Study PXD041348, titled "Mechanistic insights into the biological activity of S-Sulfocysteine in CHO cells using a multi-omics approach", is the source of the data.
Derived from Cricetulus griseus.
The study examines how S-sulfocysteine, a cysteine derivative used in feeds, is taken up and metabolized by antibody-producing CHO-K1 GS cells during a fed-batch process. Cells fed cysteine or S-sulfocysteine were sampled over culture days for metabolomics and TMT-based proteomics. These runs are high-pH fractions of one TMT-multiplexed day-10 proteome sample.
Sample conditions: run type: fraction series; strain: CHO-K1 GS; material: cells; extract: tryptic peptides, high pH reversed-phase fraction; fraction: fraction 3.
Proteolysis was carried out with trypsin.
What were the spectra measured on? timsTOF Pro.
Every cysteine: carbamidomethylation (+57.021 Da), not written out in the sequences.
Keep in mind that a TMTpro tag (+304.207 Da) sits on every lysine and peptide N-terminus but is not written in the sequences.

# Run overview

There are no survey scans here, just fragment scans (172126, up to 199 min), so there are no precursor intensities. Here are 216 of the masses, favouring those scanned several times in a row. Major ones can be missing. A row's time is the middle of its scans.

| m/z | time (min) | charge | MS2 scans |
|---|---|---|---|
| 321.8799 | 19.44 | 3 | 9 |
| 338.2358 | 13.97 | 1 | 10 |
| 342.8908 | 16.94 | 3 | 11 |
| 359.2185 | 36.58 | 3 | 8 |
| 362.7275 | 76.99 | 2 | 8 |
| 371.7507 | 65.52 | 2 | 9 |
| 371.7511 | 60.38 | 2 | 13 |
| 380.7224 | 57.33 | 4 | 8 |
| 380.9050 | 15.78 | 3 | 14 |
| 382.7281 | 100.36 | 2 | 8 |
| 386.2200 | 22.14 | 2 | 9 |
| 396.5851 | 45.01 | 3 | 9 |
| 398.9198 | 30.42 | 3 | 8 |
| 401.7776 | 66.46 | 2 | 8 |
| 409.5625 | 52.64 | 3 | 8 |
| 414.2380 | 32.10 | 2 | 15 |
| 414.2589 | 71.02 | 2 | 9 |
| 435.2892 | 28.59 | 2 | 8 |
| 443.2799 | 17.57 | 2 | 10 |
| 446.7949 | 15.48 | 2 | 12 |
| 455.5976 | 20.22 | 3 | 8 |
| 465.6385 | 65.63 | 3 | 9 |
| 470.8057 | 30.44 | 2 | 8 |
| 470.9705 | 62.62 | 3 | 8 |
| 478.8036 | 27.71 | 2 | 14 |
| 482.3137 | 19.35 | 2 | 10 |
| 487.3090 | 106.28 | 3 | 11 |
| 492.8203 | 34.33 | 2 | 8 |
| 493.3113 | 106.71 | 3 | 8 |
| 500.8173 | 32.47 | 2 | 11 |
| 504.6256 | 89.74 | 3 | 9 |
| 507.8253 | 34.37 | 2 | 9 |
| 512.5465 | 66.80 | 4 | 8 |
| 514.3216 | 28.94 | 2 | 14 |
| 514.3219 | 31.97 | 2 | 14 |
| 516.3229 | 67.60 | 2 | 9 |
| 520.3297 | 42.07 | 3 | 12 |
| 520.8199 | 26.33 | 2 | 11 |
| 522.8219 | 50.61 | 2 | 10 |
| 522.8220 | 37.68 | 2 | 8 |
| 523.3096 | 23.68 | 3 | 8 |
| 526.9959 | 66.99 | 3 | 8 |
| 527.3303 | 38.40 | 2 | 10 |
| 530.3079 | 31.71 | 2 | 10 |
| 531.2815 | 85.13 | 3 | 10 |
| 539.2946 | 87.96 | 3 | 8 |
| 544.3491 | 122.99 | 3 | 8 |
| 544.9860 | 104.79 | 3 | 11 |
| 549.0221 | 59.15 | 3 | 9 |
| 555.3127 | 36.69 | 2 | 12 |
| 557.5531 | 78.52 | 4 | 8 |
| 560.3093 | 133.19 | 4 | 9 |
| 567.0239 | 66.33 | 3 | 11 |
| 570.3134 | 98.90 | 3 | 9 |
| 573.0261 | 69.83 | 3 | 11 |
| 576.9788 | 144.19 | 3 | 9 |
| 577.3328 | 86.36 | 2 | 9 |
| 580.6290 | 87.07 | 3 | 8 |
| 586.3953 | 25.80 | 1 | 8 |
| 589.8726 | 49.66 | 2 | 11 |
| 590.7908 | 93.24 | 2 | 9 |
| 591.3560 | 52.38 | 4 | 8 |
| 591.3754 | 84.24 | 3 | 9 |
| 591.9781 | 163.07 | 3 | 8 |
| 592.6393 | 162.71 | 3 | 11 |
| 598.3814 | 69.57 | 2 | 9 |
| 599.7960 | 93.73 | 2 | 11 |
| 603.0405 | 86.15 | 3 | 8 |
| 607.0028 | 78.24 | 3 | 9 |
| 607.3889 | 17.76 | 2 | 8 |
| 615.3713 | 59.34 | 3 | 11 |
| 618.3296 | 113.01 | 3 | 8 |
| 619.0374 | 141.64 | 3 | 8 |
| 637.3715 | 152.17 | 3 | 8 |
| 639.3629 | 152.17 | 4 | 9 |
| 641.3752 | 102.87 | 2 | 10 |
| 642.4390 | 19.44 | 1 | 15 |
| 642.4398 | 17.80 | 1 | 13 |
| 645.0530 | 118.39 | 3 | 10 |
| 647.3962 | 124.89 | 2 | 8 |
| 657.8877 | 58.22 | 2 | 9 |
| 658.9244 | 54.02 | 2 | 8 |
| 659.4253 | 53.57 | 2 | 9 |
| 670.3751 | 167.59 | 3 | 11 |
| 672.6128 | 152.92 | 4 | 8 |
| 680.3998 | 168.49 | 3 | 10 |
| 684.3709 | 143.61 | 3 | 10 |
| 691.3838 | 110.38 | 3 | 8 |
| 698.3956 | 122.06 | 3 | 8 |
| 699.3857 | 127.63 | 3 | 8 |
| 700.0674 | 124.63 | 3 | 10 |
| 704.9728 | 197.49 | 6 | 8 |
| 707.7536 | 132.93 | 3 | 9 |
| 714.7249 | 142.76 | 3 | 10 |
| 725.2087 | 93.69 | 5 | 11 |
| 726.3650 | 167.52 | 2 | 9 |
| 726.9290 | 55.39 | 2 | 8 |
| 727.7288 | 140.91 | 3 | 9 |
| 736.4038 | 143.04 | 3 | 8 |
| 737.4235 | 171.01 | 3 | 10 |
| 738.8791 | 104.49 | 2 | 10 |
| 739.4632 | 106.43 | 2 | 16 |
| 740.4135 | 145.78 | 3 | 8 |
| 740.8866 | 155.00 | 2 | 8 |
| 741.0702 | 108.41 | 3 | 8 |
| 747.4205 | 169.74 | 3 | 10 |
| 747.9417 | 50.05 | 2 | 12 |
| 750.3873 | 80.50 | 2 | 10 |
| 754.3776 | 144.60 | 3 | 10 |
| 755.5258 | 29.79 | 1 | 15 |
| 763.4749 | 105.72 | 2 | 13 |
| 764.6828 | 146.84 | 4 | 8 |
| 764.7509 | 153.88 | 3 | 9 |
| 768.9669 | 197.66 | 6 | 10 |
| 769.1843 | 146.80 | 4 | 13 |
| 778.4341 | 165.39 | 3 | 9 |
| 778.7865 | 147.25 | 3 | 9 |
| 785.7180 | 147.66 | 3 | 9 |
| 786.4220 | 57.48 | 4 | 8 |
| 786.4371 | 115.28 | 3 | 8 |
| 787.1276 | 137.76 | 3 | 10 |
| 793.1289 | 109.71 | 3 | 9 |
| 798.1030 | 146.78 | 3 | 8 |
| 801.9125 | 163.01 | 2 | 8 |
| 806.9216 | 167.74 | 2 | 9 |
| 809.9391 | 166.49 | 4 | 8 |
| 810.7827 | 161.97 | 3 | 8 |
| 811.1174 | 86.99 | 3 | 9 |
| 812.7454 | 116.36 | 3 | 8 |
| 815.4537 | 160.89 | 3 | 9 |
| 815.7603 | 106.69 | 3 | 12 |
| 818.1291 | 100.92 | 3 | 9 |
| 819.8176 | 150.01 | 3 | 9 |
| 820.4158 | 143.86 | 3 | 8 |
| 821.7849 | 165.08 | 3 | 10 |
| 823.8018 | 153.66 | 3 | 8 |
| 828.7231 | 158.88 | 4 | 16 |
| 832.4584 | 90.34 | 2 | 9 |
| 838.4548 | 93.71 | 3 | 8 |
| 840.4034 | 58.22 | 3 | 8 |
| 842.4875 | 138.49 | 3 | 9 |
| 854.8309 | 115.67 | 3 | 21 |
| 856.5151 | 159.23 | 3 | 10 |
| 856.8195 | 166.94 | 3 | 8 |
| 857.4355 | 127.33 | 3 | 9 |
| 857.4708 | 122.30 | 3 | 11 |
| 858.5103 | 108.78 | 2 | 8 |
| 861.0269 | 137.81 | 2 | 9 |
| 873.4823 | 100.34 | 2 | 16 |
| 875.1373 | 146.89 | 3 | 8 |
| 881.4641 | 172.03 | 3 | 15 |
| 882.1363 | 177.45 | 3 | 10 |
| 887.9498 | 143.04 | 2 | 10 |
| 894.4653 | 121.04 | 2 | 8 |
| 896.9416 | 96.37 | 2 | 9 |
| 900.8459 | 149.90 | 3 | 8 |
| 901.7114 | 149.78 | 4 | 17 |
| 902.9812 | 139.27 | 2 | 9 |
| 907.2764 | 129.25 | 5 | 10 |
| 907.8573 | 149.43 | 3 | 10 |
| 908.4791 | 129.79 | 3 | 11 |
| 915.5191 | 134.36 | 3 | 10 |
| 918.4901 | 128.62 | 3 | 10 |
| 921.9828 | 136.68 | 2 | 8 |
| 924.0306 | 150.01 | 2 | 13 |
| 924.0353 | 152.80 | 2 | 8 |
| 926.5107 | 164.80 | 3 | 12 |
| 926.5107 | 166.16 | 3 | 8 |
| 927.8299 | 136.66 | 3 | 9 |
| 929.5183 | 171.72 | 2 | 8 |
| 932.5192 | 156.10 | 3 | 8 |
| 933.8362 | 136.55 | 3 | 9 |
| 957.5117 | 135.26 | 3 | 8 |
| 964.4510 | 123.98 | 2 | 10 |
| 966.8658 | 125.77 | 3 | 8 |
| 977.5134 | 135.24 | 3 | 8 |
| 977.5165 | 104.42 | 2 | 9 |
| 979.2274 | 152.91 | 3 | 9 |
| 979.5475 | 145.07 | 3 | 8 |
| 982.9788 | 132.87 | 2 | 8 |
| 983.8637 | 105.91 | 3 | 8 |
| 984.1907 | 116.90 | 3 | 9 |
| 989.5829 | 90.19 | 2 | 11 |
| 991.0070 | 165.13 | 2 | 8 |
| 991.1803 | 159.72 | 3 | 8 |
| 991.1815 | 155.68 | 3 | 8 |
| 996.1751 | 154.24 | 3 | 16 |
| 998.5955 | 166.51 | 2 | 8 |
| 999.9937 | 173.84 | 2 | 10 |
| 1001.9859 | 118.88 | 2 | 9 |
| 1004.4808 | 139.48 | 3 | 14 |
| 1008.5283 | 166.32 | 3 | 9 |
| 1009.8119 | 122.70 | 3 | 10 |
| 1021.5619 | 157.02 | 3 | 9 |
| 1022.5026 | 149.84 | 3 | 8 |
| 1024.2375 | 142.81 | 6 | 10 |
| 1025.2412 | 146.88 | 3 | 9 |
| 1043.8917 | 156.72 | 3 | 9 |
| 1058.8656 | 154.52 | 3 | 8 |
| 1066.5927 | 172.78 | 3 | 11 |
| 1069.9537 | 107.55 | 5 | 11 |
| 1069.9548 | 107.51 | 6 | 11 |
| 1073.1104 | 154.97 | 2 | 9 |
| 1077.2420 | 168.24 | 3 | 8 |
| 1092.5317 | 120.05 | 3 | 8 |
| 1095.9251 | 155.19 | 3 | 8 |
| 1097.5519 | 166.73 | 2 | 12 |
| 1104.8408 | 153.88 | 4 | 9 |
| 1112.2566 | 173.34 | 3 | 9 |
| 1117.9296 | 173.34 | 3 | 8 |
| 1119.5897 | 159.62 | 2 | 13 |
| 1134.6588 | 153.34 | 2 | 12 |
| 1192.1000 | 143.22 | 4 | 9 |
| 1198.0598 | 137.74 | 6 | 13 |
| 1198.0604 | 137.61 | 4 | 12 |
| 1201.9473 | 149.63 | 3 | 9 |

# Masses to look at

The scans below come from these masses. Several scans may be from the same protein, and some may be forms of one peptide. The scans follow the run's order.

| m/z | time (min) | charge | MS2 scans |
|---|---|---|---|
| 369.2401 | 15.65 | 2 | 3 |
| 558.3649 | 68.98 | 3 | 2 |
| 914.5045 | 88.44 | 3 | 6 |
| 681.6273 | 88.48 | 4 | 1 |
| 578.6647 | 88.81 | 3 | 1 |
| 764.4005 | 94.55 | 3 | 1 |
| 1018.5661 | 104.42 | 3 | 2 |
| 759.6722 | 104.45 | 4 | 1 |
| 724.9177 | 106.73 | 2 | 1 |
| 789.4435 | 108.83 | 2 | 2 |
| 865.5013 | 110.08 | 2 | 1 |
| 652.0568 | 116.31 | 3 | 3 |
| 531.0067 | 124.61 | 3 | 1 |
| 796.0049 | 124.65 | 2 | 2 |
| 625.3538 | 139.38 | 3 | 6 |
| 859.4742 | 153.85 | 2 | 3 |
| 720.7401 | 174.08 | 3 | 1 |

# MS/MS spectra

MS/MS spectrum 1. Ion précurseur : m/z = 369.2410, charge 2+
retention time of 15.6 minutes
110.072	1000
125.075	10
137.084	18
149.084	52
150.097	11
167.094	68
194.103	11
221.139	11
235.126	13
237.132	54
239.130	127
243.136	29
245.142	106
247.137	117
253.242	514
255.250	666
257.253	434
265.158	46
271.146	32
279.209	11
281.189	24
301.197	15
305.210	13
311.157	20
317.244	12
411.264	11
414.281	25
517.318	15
Annotated peaks: -
Interpretation: unidentified

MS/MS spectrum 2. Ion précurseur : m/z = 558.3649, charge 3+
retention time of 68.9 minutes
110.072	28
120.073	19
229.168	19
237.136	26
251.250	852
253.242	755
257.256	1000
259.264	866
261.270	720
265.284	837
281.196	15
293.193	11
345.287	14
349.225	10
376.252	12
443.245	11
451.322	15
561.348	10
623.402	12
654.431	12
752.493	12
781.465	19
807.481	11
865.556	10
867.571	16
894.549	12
Annotated peaks: 451.322 -> y1 +K, 623.402 -> y3 +AT, 376.252 -> b1 +A
Interpretation: AKELATK
Estimated probability: 40%

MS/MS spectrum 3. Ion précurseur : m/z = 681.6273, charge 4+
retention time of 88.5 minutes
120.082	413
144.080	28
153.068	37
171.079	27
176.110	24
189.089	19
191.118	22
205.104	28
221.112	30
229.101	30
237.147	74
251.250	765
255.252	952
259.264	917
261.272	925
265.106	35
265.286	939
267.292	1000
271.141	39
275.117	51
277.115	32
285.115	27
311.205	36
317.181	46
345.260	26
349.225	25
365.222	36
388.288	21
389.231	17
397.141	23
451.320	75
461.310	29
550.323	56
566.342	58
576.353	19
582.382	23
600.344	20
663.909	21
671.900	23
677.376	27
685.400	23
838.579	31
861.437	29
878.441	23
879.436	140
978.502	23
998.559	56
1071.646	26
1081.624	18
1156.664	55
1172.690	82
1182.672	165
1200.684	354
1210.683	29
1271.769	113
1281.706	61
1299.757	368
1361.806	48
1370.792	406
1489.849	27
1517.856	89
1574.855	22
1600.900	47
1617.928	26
Annotated peaks: 451.320 -> y1 +K, 566.342 -> y2 +D, 550.323 -> b4 2+, 1200.684 -> b5 +T, 1299.757 -> b6 +V, 1370.792 -> b7 +A, 1517.856 -> b8 +F, 1600.900 -> b9 +T(-h2o), 878.441 -> y5-H2O, 879.436 -> y5-NH3, 978.502 -> y6-NH3, 1081.624 -> b4-H2O, 1182.672 -> b5-H2O, 1172.690 -> a5, 677.376 -> prec-NH3 4+, 120.082 -> imm(F)
Interpretation: KTCTTVAFT(-h2o)QVNSEDK
Estimated probability: 85%

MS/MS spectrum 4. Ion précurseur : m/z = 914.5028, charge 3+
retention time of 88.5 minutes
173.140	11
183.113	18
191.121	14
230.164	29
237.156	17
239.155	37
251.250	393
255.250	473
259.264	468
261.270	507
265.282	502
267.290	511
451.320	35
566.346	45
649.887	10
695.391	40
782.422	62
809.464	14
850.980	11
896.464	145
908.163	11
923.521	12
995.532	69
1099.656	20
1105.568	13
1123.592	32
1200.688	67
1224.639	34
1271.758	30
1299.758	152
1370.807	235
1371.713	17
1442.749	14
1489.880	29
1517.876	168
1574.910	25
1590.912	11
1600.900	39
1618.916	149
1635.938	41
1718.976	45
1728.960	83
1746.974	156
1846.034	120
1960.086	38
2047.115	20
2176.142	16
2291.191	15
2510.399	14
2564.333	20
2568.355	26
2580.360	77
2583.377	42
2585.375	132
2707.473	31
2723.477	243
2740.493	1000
Compared with scan 3, this peptide measures about 18.01 Da heavier. Recurring here: scan 3's b5, b6, b7, b8, y1 and y2. Shifted by that mass: scan 3's b9 to 1618.916.
Annotated peaks: 451.320 -> y1 +K, 566.346 -> y2 +D, 695.391 -> y3 +E, 782.422 -> y4 +S, 896.464 -> y5 +N, 995.532 -> y6 +V, 1123.592 -> y7 +Q, 1224.639 -> y8 +T, 1371.713 -> y9 +F, 1442.749 -> y10 +A, 1099.656 -> b4, 1200.688 -> b5 +T, 1299.758 -> b6 +V, 1370.807 -> b7 +A, 1517.876 -> b8 +F, 1618.916 -> b9 +T, 1746.974 -> b10 +Q, 1846.034 -> b11 +V, 923.521 -> b11 2+, 1960.086 -> b12 +N, 2047.115 -> b13 +S, 2176.142 -> b14 +E, 2291.191 -> b15 +D, 1105.568 -> y7-H2O, 1600.900 -> b9-H2O, 1728.960 -> b10-H2O, 1271.758 -> a6, 1489.880 -> a8, 1590.912 -> a9, 1718.976 -> a10
Interpretation: KTCTTVAFTQVNSEDK
Estimated probability: 99%

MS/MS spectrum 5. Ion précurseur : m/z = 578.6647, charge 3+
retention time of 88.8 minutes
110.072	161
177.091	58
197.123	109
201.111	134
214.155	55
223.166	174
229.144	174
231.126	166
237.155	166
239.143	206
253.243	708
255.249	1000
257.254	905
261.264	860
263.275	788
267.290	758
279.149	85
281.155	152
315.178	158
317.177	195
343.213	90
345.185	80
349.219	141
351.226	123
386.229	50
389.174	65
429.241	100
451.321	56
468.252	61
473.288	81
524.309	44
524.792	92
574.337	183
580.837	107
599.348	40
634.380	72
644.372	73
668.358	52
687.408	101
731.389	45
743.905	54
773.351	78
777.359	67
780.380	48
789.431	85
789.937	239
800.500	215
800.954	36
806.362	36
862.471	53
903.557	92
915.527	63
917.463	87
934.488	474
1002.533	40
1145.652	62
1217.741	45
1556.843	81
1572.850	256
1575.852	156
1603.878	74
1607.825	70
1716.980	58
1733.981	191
Annotated peaks: 473.288 -> y4, 574.337 -> y5 +T, 687.408 -> y6 +L, 800.500 -> y7 +L, 915.527 -> y8 +D, 934.488 -> b6, 580.837 -> b8 2+ +LL, 644.372 -> b3-NH3, 731.389 -> b4-NH3, 917.463 -> b6-NH3, 1733.981 -> prec
Interpretation: REASADLLTQIGR
Estimated probability: 90%

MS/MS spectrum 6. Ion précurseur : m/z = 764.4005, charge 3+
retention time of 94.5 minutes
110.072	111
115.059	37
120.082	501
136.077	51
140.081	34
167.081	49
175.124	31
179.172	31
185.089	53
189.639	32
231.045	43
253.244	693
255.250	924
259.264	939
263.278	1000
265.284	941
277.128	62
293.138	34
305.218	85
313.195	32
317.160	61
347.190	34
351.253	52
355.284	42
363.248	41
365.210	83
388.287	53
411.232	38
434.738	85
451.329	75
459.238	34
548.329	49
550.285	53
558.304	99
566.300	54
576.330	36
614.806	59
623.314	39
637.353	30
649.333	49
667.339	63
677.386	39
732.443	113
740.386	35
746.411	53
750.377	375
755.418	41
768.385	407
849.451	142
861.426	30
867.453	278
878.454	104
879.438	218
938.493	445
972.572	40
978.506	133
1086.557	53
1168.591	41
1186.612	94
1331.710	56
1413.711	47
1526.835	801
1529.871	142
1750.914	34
Compared with scan 3, this peptide measures about 432.30 Da lighter. Shifted by that mass: scan 3's b5 to 768.385 (b4 here), b6 to 867.453 (b5 here), b7 to 938.493 (b6 here).
Annotated peaks: 548.329 -> y2 +D(-h2o)K, 677.386 -> y3 +E, 878.454 -> y5 +NS, 566.300 -> b2 +TC, 667.339 -> b3 +T, 768.385 -> b4 +T, 867.453 -> b5 +V, 938.493 -> b6 +A, 1186.612 -> b8 +FT, 1413.711 -> b10 +QV, 746.411 -> y4-H2O, 861.426 -> y5-NH3, 649.333 -> b3-H2O, 750.377 -> b4-H2O, 849.451 -> b5-H2O, 1168.591 -> b8-H2O, 120.082 -> imm(F)
Interpretation: TCTTVAFTQVNSED(-h2o)K
Estimated probability: 70%
Other possibilities: TCTTVAFTQVNS(-h2o)EDK, probability 10%; TCTTVAFTQVNSE(-h2o)DK, probability 5%
The peaks do not settle the modification site.

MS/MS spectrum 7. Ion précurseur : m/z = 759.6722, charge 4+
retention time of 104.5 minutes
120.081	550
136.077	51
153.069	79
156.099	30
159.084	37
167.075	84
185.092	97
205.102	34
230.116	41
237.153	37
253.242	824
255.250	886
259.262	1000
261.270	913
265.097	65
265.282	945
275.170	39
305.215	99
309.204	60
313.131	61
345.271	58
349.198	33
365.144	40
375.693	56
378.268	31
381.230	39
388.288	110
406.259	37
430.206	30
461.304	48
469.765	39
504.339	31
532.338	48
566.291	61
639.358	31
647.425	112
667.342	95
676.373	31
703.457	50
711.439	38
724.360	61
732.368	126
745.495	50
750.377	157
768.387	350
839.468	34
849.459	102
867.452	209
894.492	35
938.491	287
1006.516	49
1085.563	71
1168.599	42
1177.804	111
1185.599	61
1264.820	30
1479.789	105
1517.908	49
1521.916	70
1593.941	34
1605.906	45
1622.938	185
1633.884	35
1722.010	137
Annotated peaks: -
Interpretation: unassigned

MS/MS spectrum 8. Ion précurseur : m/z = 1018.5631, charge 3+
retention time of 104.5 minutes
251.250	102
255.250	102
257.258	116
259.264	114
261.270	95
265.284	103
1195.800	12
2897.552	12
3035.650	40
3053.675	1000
Annotated peaks: 1195.800 -> y6, 3053.675 -> prec
Interpretation: TCTTVAFTQVNSEDKGALAK
Estimated probability: 60%

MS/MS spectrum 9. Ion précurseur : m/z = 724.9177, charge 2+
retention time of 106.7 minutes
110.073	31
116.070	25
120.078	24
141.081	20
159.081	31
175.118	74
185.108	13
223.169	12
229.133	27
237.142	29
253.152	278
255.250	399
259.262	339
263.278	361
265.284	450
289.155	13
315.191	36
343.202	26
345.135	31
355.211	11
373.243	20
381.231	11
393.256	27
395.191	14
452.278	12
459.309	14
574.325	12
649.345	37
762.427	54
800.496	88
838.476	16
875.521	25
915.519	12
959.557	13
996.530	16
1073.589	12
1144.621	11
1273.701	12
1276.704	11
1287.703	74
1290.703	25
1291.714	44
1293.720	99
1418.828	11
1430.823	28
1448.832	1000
Relative to scan 5, this peptide measures about 285.15 Da lighter. The peaks in common include scan 5's y5, y7 and y8. Moved by the same mass: scan 5's b6 to 649.345 (b4 here).
Annotated peaks: 175.118 -> y1 +R, 574.325 -> y5, 800.496 -> y7 +LL, 915.519 -> y8 +D, 1073.589 -> y10 +SA, 649.345 -> b4, 762.427 -> b5 +L, 875.521 -> b6 +L, 1448.832 -> prec
Interpretation: ASADLLTQIGR
Estimated probability: 80%

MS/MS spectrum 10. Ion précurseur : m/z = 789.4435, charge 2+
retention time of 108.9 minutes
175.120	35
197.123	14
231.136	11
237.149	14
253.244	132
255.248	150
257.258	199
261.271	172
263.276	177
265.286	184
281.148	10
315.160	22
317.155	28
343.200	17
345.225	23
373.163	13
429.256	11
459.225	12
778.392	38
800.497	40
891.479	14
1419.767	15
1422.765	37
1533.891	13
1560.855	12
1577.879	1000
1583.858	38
Annotated peaks: 175.120 -> y1 +R, 345.225 -> y3 +IG, 800.497 -> y7, 778.392 -> b5, 891.479 -> b6 +L, 1577.879 -> prec
Interpretation: EASADLLTQIGR
Estimated probability: 90%

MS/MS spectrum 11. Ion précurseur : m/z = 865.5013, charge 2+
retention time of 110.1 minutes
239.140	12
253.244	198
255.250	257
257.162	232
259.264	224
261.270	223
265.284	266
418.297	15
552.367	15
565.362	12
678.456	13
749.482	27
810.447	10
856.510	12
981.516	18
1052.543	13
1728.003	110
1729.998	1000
Annotated peaks: 552.367 -> y2 +TK, 810.447 -> y4 +EE, 981.516 -> y6 +GN, 1052.543 -> y7 +A, 418.297 -> b1 +L, 565.362 -> b2 +F, 678.456 -> b3 +L, 749.482 -> b4 +A, 856.510 -> prec-H2O 2+, 1729.998 -> prec
Interpretation: LFLAGNEETK
Estimated probability: 90%

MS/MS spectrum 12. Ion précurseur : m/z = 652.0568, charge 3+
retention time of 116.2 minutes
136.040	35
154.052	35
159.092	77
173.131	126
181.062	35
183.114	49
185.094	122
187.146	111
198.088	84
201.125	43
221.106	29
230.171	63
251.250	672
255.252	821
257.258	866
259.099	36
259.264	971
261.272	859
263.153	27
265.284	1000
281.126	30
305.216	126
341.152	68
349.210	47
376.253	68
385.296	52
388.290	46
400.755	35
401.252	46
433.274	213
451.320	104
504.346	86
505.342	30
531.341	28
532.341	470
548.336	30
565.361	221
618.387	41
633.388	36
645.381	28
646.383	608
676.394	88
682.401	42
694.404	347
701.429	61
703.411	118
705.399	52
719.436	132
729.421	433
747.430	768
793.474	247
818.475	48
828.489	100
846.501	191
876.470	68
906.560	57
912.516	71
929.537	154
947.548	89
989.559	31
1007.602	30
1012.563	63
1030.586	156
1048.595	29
Annotated peaks: 451.320 -> y1 +K, 565.361 -> y2 +N, 694.404 -> y3 +E, 793.474 -> y4 +V, 906.560 -> y5 +L, 1007.602 -> y6 +T, 376.253 -> b1 +A, 433.274 -> b2 +G, 532.341 -> b3 +V, 646.383 -> b4 +N, 747.430 -> b5 +T, 846.501 -> b6 +V, 947.548 -> b7 +T, 1048.595 -> b8 +T, 548.336 -> y2-NH3, 676.394 -> y3-H2O, 729.421 -> b5-H2O, 828.489 -> b6-H2O, 929.537 -> b7-H2O, 1030.586 -> b8-H2O, 504.346 -> a3, 618.387 -> a4, 719.436 -> a5, 305.216 -> whole tag
Interpretation: AGVNTVTTLVENK
Estimated probability: 99%
Likely also present: SIQADGLVWGSSK [z=3] - 633.388 -> b3, 682.401 -> y4, 876.470 -> b6, 989.559 -> b7

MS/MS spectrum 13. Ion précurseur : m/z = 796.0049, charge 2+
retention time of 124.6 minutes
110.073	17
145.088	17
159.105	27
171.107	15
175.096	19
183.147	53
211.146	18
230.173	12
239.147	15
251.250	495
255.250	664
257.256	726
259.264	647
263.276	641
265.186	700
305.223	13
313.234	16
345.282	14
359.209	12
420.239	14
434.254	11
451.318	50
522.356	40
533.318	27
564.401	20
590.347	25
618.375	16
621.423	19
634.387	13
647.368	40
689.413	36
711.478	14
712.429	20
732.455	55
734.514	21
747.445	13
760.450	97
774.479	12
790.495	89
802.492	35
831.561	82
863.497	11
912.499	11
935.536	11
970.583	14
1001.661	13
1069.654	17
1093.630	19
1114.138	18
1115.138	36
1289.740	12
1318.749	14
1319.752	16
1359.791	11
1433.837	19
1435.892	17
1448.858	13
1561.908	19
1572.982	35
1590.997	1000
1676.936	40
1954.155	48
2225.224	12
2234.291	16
Annotated peaks: 451.318 -> y1 +K, 522.356 -> y2 +A, 621.423 -> y3 +V, 734.514 -> y4 +I, 831.561 -> y5 +P, 1001.661 -> y7 +GL, 420.239 -> b1 +D, 533.318 -> b2 +L, 590.347 -> b3 +G, 647.368 -> b4 +G, 760.450 -> b5 +L, 970.583 -> b7 +PI, 1069.654 -> b8 +V, 732.455 -> a5, 1590.997 -> prec
Interpretation: DLGGLPIVAK
Estimated probability: 90%

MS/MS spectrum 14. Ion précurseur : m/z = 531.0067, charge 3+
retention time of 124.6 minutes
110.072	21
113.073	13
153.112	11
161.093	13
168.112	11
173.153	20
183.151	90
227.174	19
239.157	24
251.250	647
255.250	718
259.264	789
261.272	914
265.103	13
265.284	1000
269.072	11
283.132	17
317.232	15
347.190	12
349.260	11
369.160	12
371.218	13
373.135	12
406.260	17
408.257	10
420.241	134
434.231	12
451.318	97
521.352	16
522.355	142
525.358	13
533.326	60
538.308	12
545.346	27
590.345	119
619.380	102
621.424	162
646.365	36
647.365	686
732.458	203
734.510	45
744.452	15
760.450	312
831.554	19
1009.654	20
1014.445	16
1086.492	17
The same neutral mass as scan 13, at another charge and at about the same time. The peaks in common include that scan's b3, b4, b5, y1, y2, y3, y4 and y5.
Annotated peaks: 451.318 -> y1 +K, 522.355 -> y2 +A, 621.424 -> y3 +V, 734.510 -> y4 +I, 831.554 -> y5 +P, 420.241 -> b1 +D, 533.326 -> b2 +L, 590.345 -> b3 +G, 647.365 -> b4 +G, 760.450 -> b5 +L, 732.458 -> a5
Interpretation: DLGGLPIVAK
Estimated probability: 99%

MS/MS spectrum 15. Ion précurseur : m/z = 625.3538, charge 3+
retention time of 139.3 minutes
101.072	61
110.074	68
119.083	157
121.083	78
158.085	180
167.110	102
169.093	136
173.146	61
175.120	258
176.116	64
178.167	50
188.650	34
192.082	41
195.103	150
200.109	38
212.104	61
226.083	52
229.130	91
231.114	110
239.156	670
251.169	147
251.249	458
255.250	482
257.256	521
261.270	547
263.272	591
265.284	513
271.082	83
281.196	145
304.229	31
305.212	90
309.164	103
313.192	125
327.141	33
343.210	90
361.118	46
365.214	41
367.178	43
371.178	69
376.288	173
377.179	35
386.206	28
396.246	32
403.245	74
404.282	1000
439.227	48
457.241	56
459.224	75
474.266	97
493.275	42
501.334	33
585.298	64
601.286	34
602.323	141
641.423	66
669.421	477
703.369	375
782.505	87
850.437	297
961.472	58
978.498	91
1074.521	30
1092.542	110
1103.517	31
Annotated peaks: 175.120 -> y1 +R, 474.266 -> y4 +ALD, 602.323 -> y5 +Q, 703.369 -> y6 +T, 850.437 -> y7 +F, 978.498 -> y8 +Q, 1092.542 -> y9 +N, 404.282 -> b1 +V, 501.334 -> b2 +P, 669.421 -> b4 +PA, 782.505 -> b5 +I, 386.206 -> y3-NH3, 457.241 -> y4-NH3, 585.298 -> y5-NH3, 961.472 -> y8-NH3, 1074.521 -> y9-H2O, 376.288 -> a1, 377.179 -> internal QFT, 493.275 -> internal PPAIN, 101.072 -> imm(Q), 305.212 -> whole tag
Interpretation: VPPAINQFTQALDR
Estimated probability: 99%

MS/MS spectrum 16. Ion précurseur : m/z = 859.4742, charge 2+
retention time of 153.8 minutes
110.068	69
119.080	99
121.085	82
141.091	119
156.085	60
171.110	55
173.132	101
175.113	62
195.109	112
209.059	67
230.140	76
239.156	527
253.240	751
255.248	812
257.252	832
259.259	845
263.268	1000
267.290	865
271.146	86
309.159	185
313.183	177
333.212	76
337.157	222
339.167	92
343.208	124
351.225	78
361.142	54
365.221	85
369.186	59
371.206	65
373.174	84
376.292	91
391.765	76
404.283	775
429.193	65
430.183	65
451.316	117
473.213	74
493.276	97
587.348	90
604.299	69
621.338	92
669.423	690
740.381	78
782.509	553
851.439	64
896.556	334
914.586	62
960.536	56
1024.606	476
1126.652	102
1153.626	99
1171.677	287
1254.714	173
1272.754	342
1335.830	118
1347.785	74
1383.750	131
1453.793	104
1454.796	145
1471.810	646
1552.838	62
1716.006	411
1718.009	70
Relative to scan 15, this peptide measures about 156.11 Da lighter. Shared peaks include that scan's b1, b4 and b5.
Annotated peaks: 404.283 -> b1 +V, 669.423 -> b4 +PPA, 782.509 -> b5 +I, 896.556 -> b6 +N, 1024.606 -> b7 +Q, 1171.677 -> b8 +F, 1471.810 -> b11 +TQA, 429.193 -> y4-NH3, 1254.714 -> b9-H2O, 1383.750 -> b10-NH3, 1453.793 -> b11-H2O, 1454.796 -> b11-NH3, 376.292 -> a1, 493.276 -> internal PPAIN, 621.338 -> internal PPAINQ
Interpretation: VPPAINQFTQALD
Estimated probability: 99%

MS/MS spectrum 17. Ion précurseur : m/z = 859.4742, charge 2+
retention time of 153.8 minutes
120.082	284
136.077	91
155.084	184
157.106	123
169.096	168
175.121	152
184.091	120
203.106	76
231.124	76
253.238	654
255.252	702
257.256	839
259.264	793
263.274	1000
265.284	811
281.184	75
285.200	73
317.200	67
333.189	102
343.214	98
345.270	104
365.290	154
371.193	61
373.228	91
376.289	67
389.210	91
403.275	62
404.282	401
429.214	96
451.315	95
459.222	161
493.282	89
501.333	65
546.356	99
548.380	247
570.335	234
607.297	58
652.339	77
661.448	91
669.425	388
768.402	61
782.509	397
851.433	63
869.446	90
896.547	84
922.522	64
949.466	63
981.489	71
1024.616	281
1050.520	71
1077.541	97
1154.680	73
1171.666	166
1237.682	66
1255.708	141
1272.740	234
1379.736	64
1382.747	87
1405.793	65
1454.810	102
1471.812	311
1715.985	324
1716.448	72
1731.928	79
Same precursor as scan 16 and at about the same time. Recurring here: that scan's b1, b4, b5, b6, b7, b8 and b11.
Annotated peaks: 404.282 -> b1 +V, 501.333 -> b2 +P, 669.425 -> b4 +PA, 782.509 -> b5 +I, 896.547 -> b6 +N, 1024.616 -> b7 +Q, 1171.666 -> b8 +F, 1272.740 -> b9 +T, 1471.812 -> b11 +QA, 1255.708 -> b9-NH3, 1454.810 -> b11-NH3, 376.289 -> a1, 120.082 -> imm(F)
Interpretation: VPPAINQFTQALD
Estimated probability: 99%

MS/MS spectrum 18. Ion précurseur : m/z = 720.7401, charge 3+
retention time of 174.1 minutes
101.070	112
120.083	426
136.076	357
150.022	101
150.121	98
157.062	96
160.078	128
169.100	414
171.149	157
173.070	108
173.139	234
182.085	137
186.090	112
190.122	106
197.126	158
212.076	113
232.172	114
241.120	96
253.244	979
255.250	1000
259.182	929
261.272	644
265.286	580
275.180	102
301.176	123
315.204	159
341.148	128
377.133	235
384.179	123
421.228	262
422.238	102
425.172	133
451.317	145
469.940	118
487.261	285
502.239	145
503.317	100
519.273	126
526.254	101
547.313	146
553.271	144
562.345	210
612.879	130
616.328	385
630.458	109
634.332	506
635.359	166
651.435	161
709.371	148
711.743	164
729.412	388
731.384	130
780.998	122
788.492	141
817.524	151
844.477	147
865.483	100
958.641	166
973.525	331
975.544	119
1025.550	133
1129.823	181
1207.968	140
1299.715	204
Annotated peaks: 519.273 -> y4, 616.328 -> y5 +P, 729.412 -> y6 +L, 975.544 -> y8 +VF, 634.332 -> b3 +DVD, 731.384 -> b4 +P, 844.477 -> b5 +I, 973.525 -> b6 +E, 502.239 -> y4-NH3, 1299.715 -> y11-NH3, 120.083 -> imm(F)
Interpretation: DVDPIELVVFLPALCR
Estimated probability: 99%

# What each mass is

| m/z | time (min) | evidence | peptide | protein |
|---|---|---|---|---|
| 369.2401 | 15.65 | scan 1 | no label | - |
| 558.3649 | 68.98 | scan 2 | AKELATK (only a guess) | Rpl7a, if the peptide is right |
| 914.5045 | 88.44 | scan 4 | KTCTTVAFTQVNSEDK | Rpl7a |
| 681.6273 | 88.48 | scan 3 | KTCTTVAFT(-h2o)QVNSEDK | Rpl7a |
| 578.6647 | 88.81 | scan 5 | REASADLLTQIGR | Tmem109 |
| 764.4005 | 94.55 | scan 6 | TCTTVAFTQVNSED(-h2o)K (site uncertain) | Rpl7a |
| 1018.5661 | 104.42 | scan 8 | TCTTVAFTQVNSEDKGALAK (uncertain) | Rpl7a, if the peptide is right |
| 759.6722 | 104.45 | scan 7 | no label | - |
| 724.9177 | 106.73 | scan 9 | ASADLLTQIGR (uncertain) | Tmem109, if the peptide is right |
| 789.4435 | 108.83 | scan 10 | EASADLLTQIGR | Tmem109 |
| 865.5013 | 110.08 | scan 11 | LFLAGNEETK | Armcx3 |
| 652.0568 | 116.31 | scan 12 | AGVNTVTTLVENK | Rpl7a |
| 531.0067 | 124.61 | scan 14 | DLGGLPIVAK | Armcx3 |
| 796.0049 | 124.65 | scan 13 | DLGGLPIVAK | Armcx3 |
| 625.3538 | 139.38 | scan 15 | VPPAINQFTQALDR | Rpl7a |
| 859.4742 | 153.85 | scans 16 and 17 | VPPAINQFTQALD | Rpl7a |
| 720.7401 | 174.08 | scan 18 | DVDPIELVVFLPALCR | Rpl7a |

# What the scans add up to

- Scans 3, 4, 6, 12, 15, 16, 17 and 18: 6 peptides of 60S ribosomal protein L7a (Rpl7a, A0A8C2M728). These scans cover residues 76-89, 138-150, 160-175 and 197-212 of its 266 residues. Scans 2 and 8 may belong here too.
- Scans 5 and 10: 2 peptides of Transmembrane protein 109 (Tmem109, G3IE05). These scans cover residues 46-58 of its 242 residues. Scan 9 may belong here too.
- Scans 11, 13 and 14: 2 peptides of Armadillo repeat-containing X-linked protein 3 (Armcx3, G3ID11). These scans cover residues 161-170 and 251-260 of its 379 residues.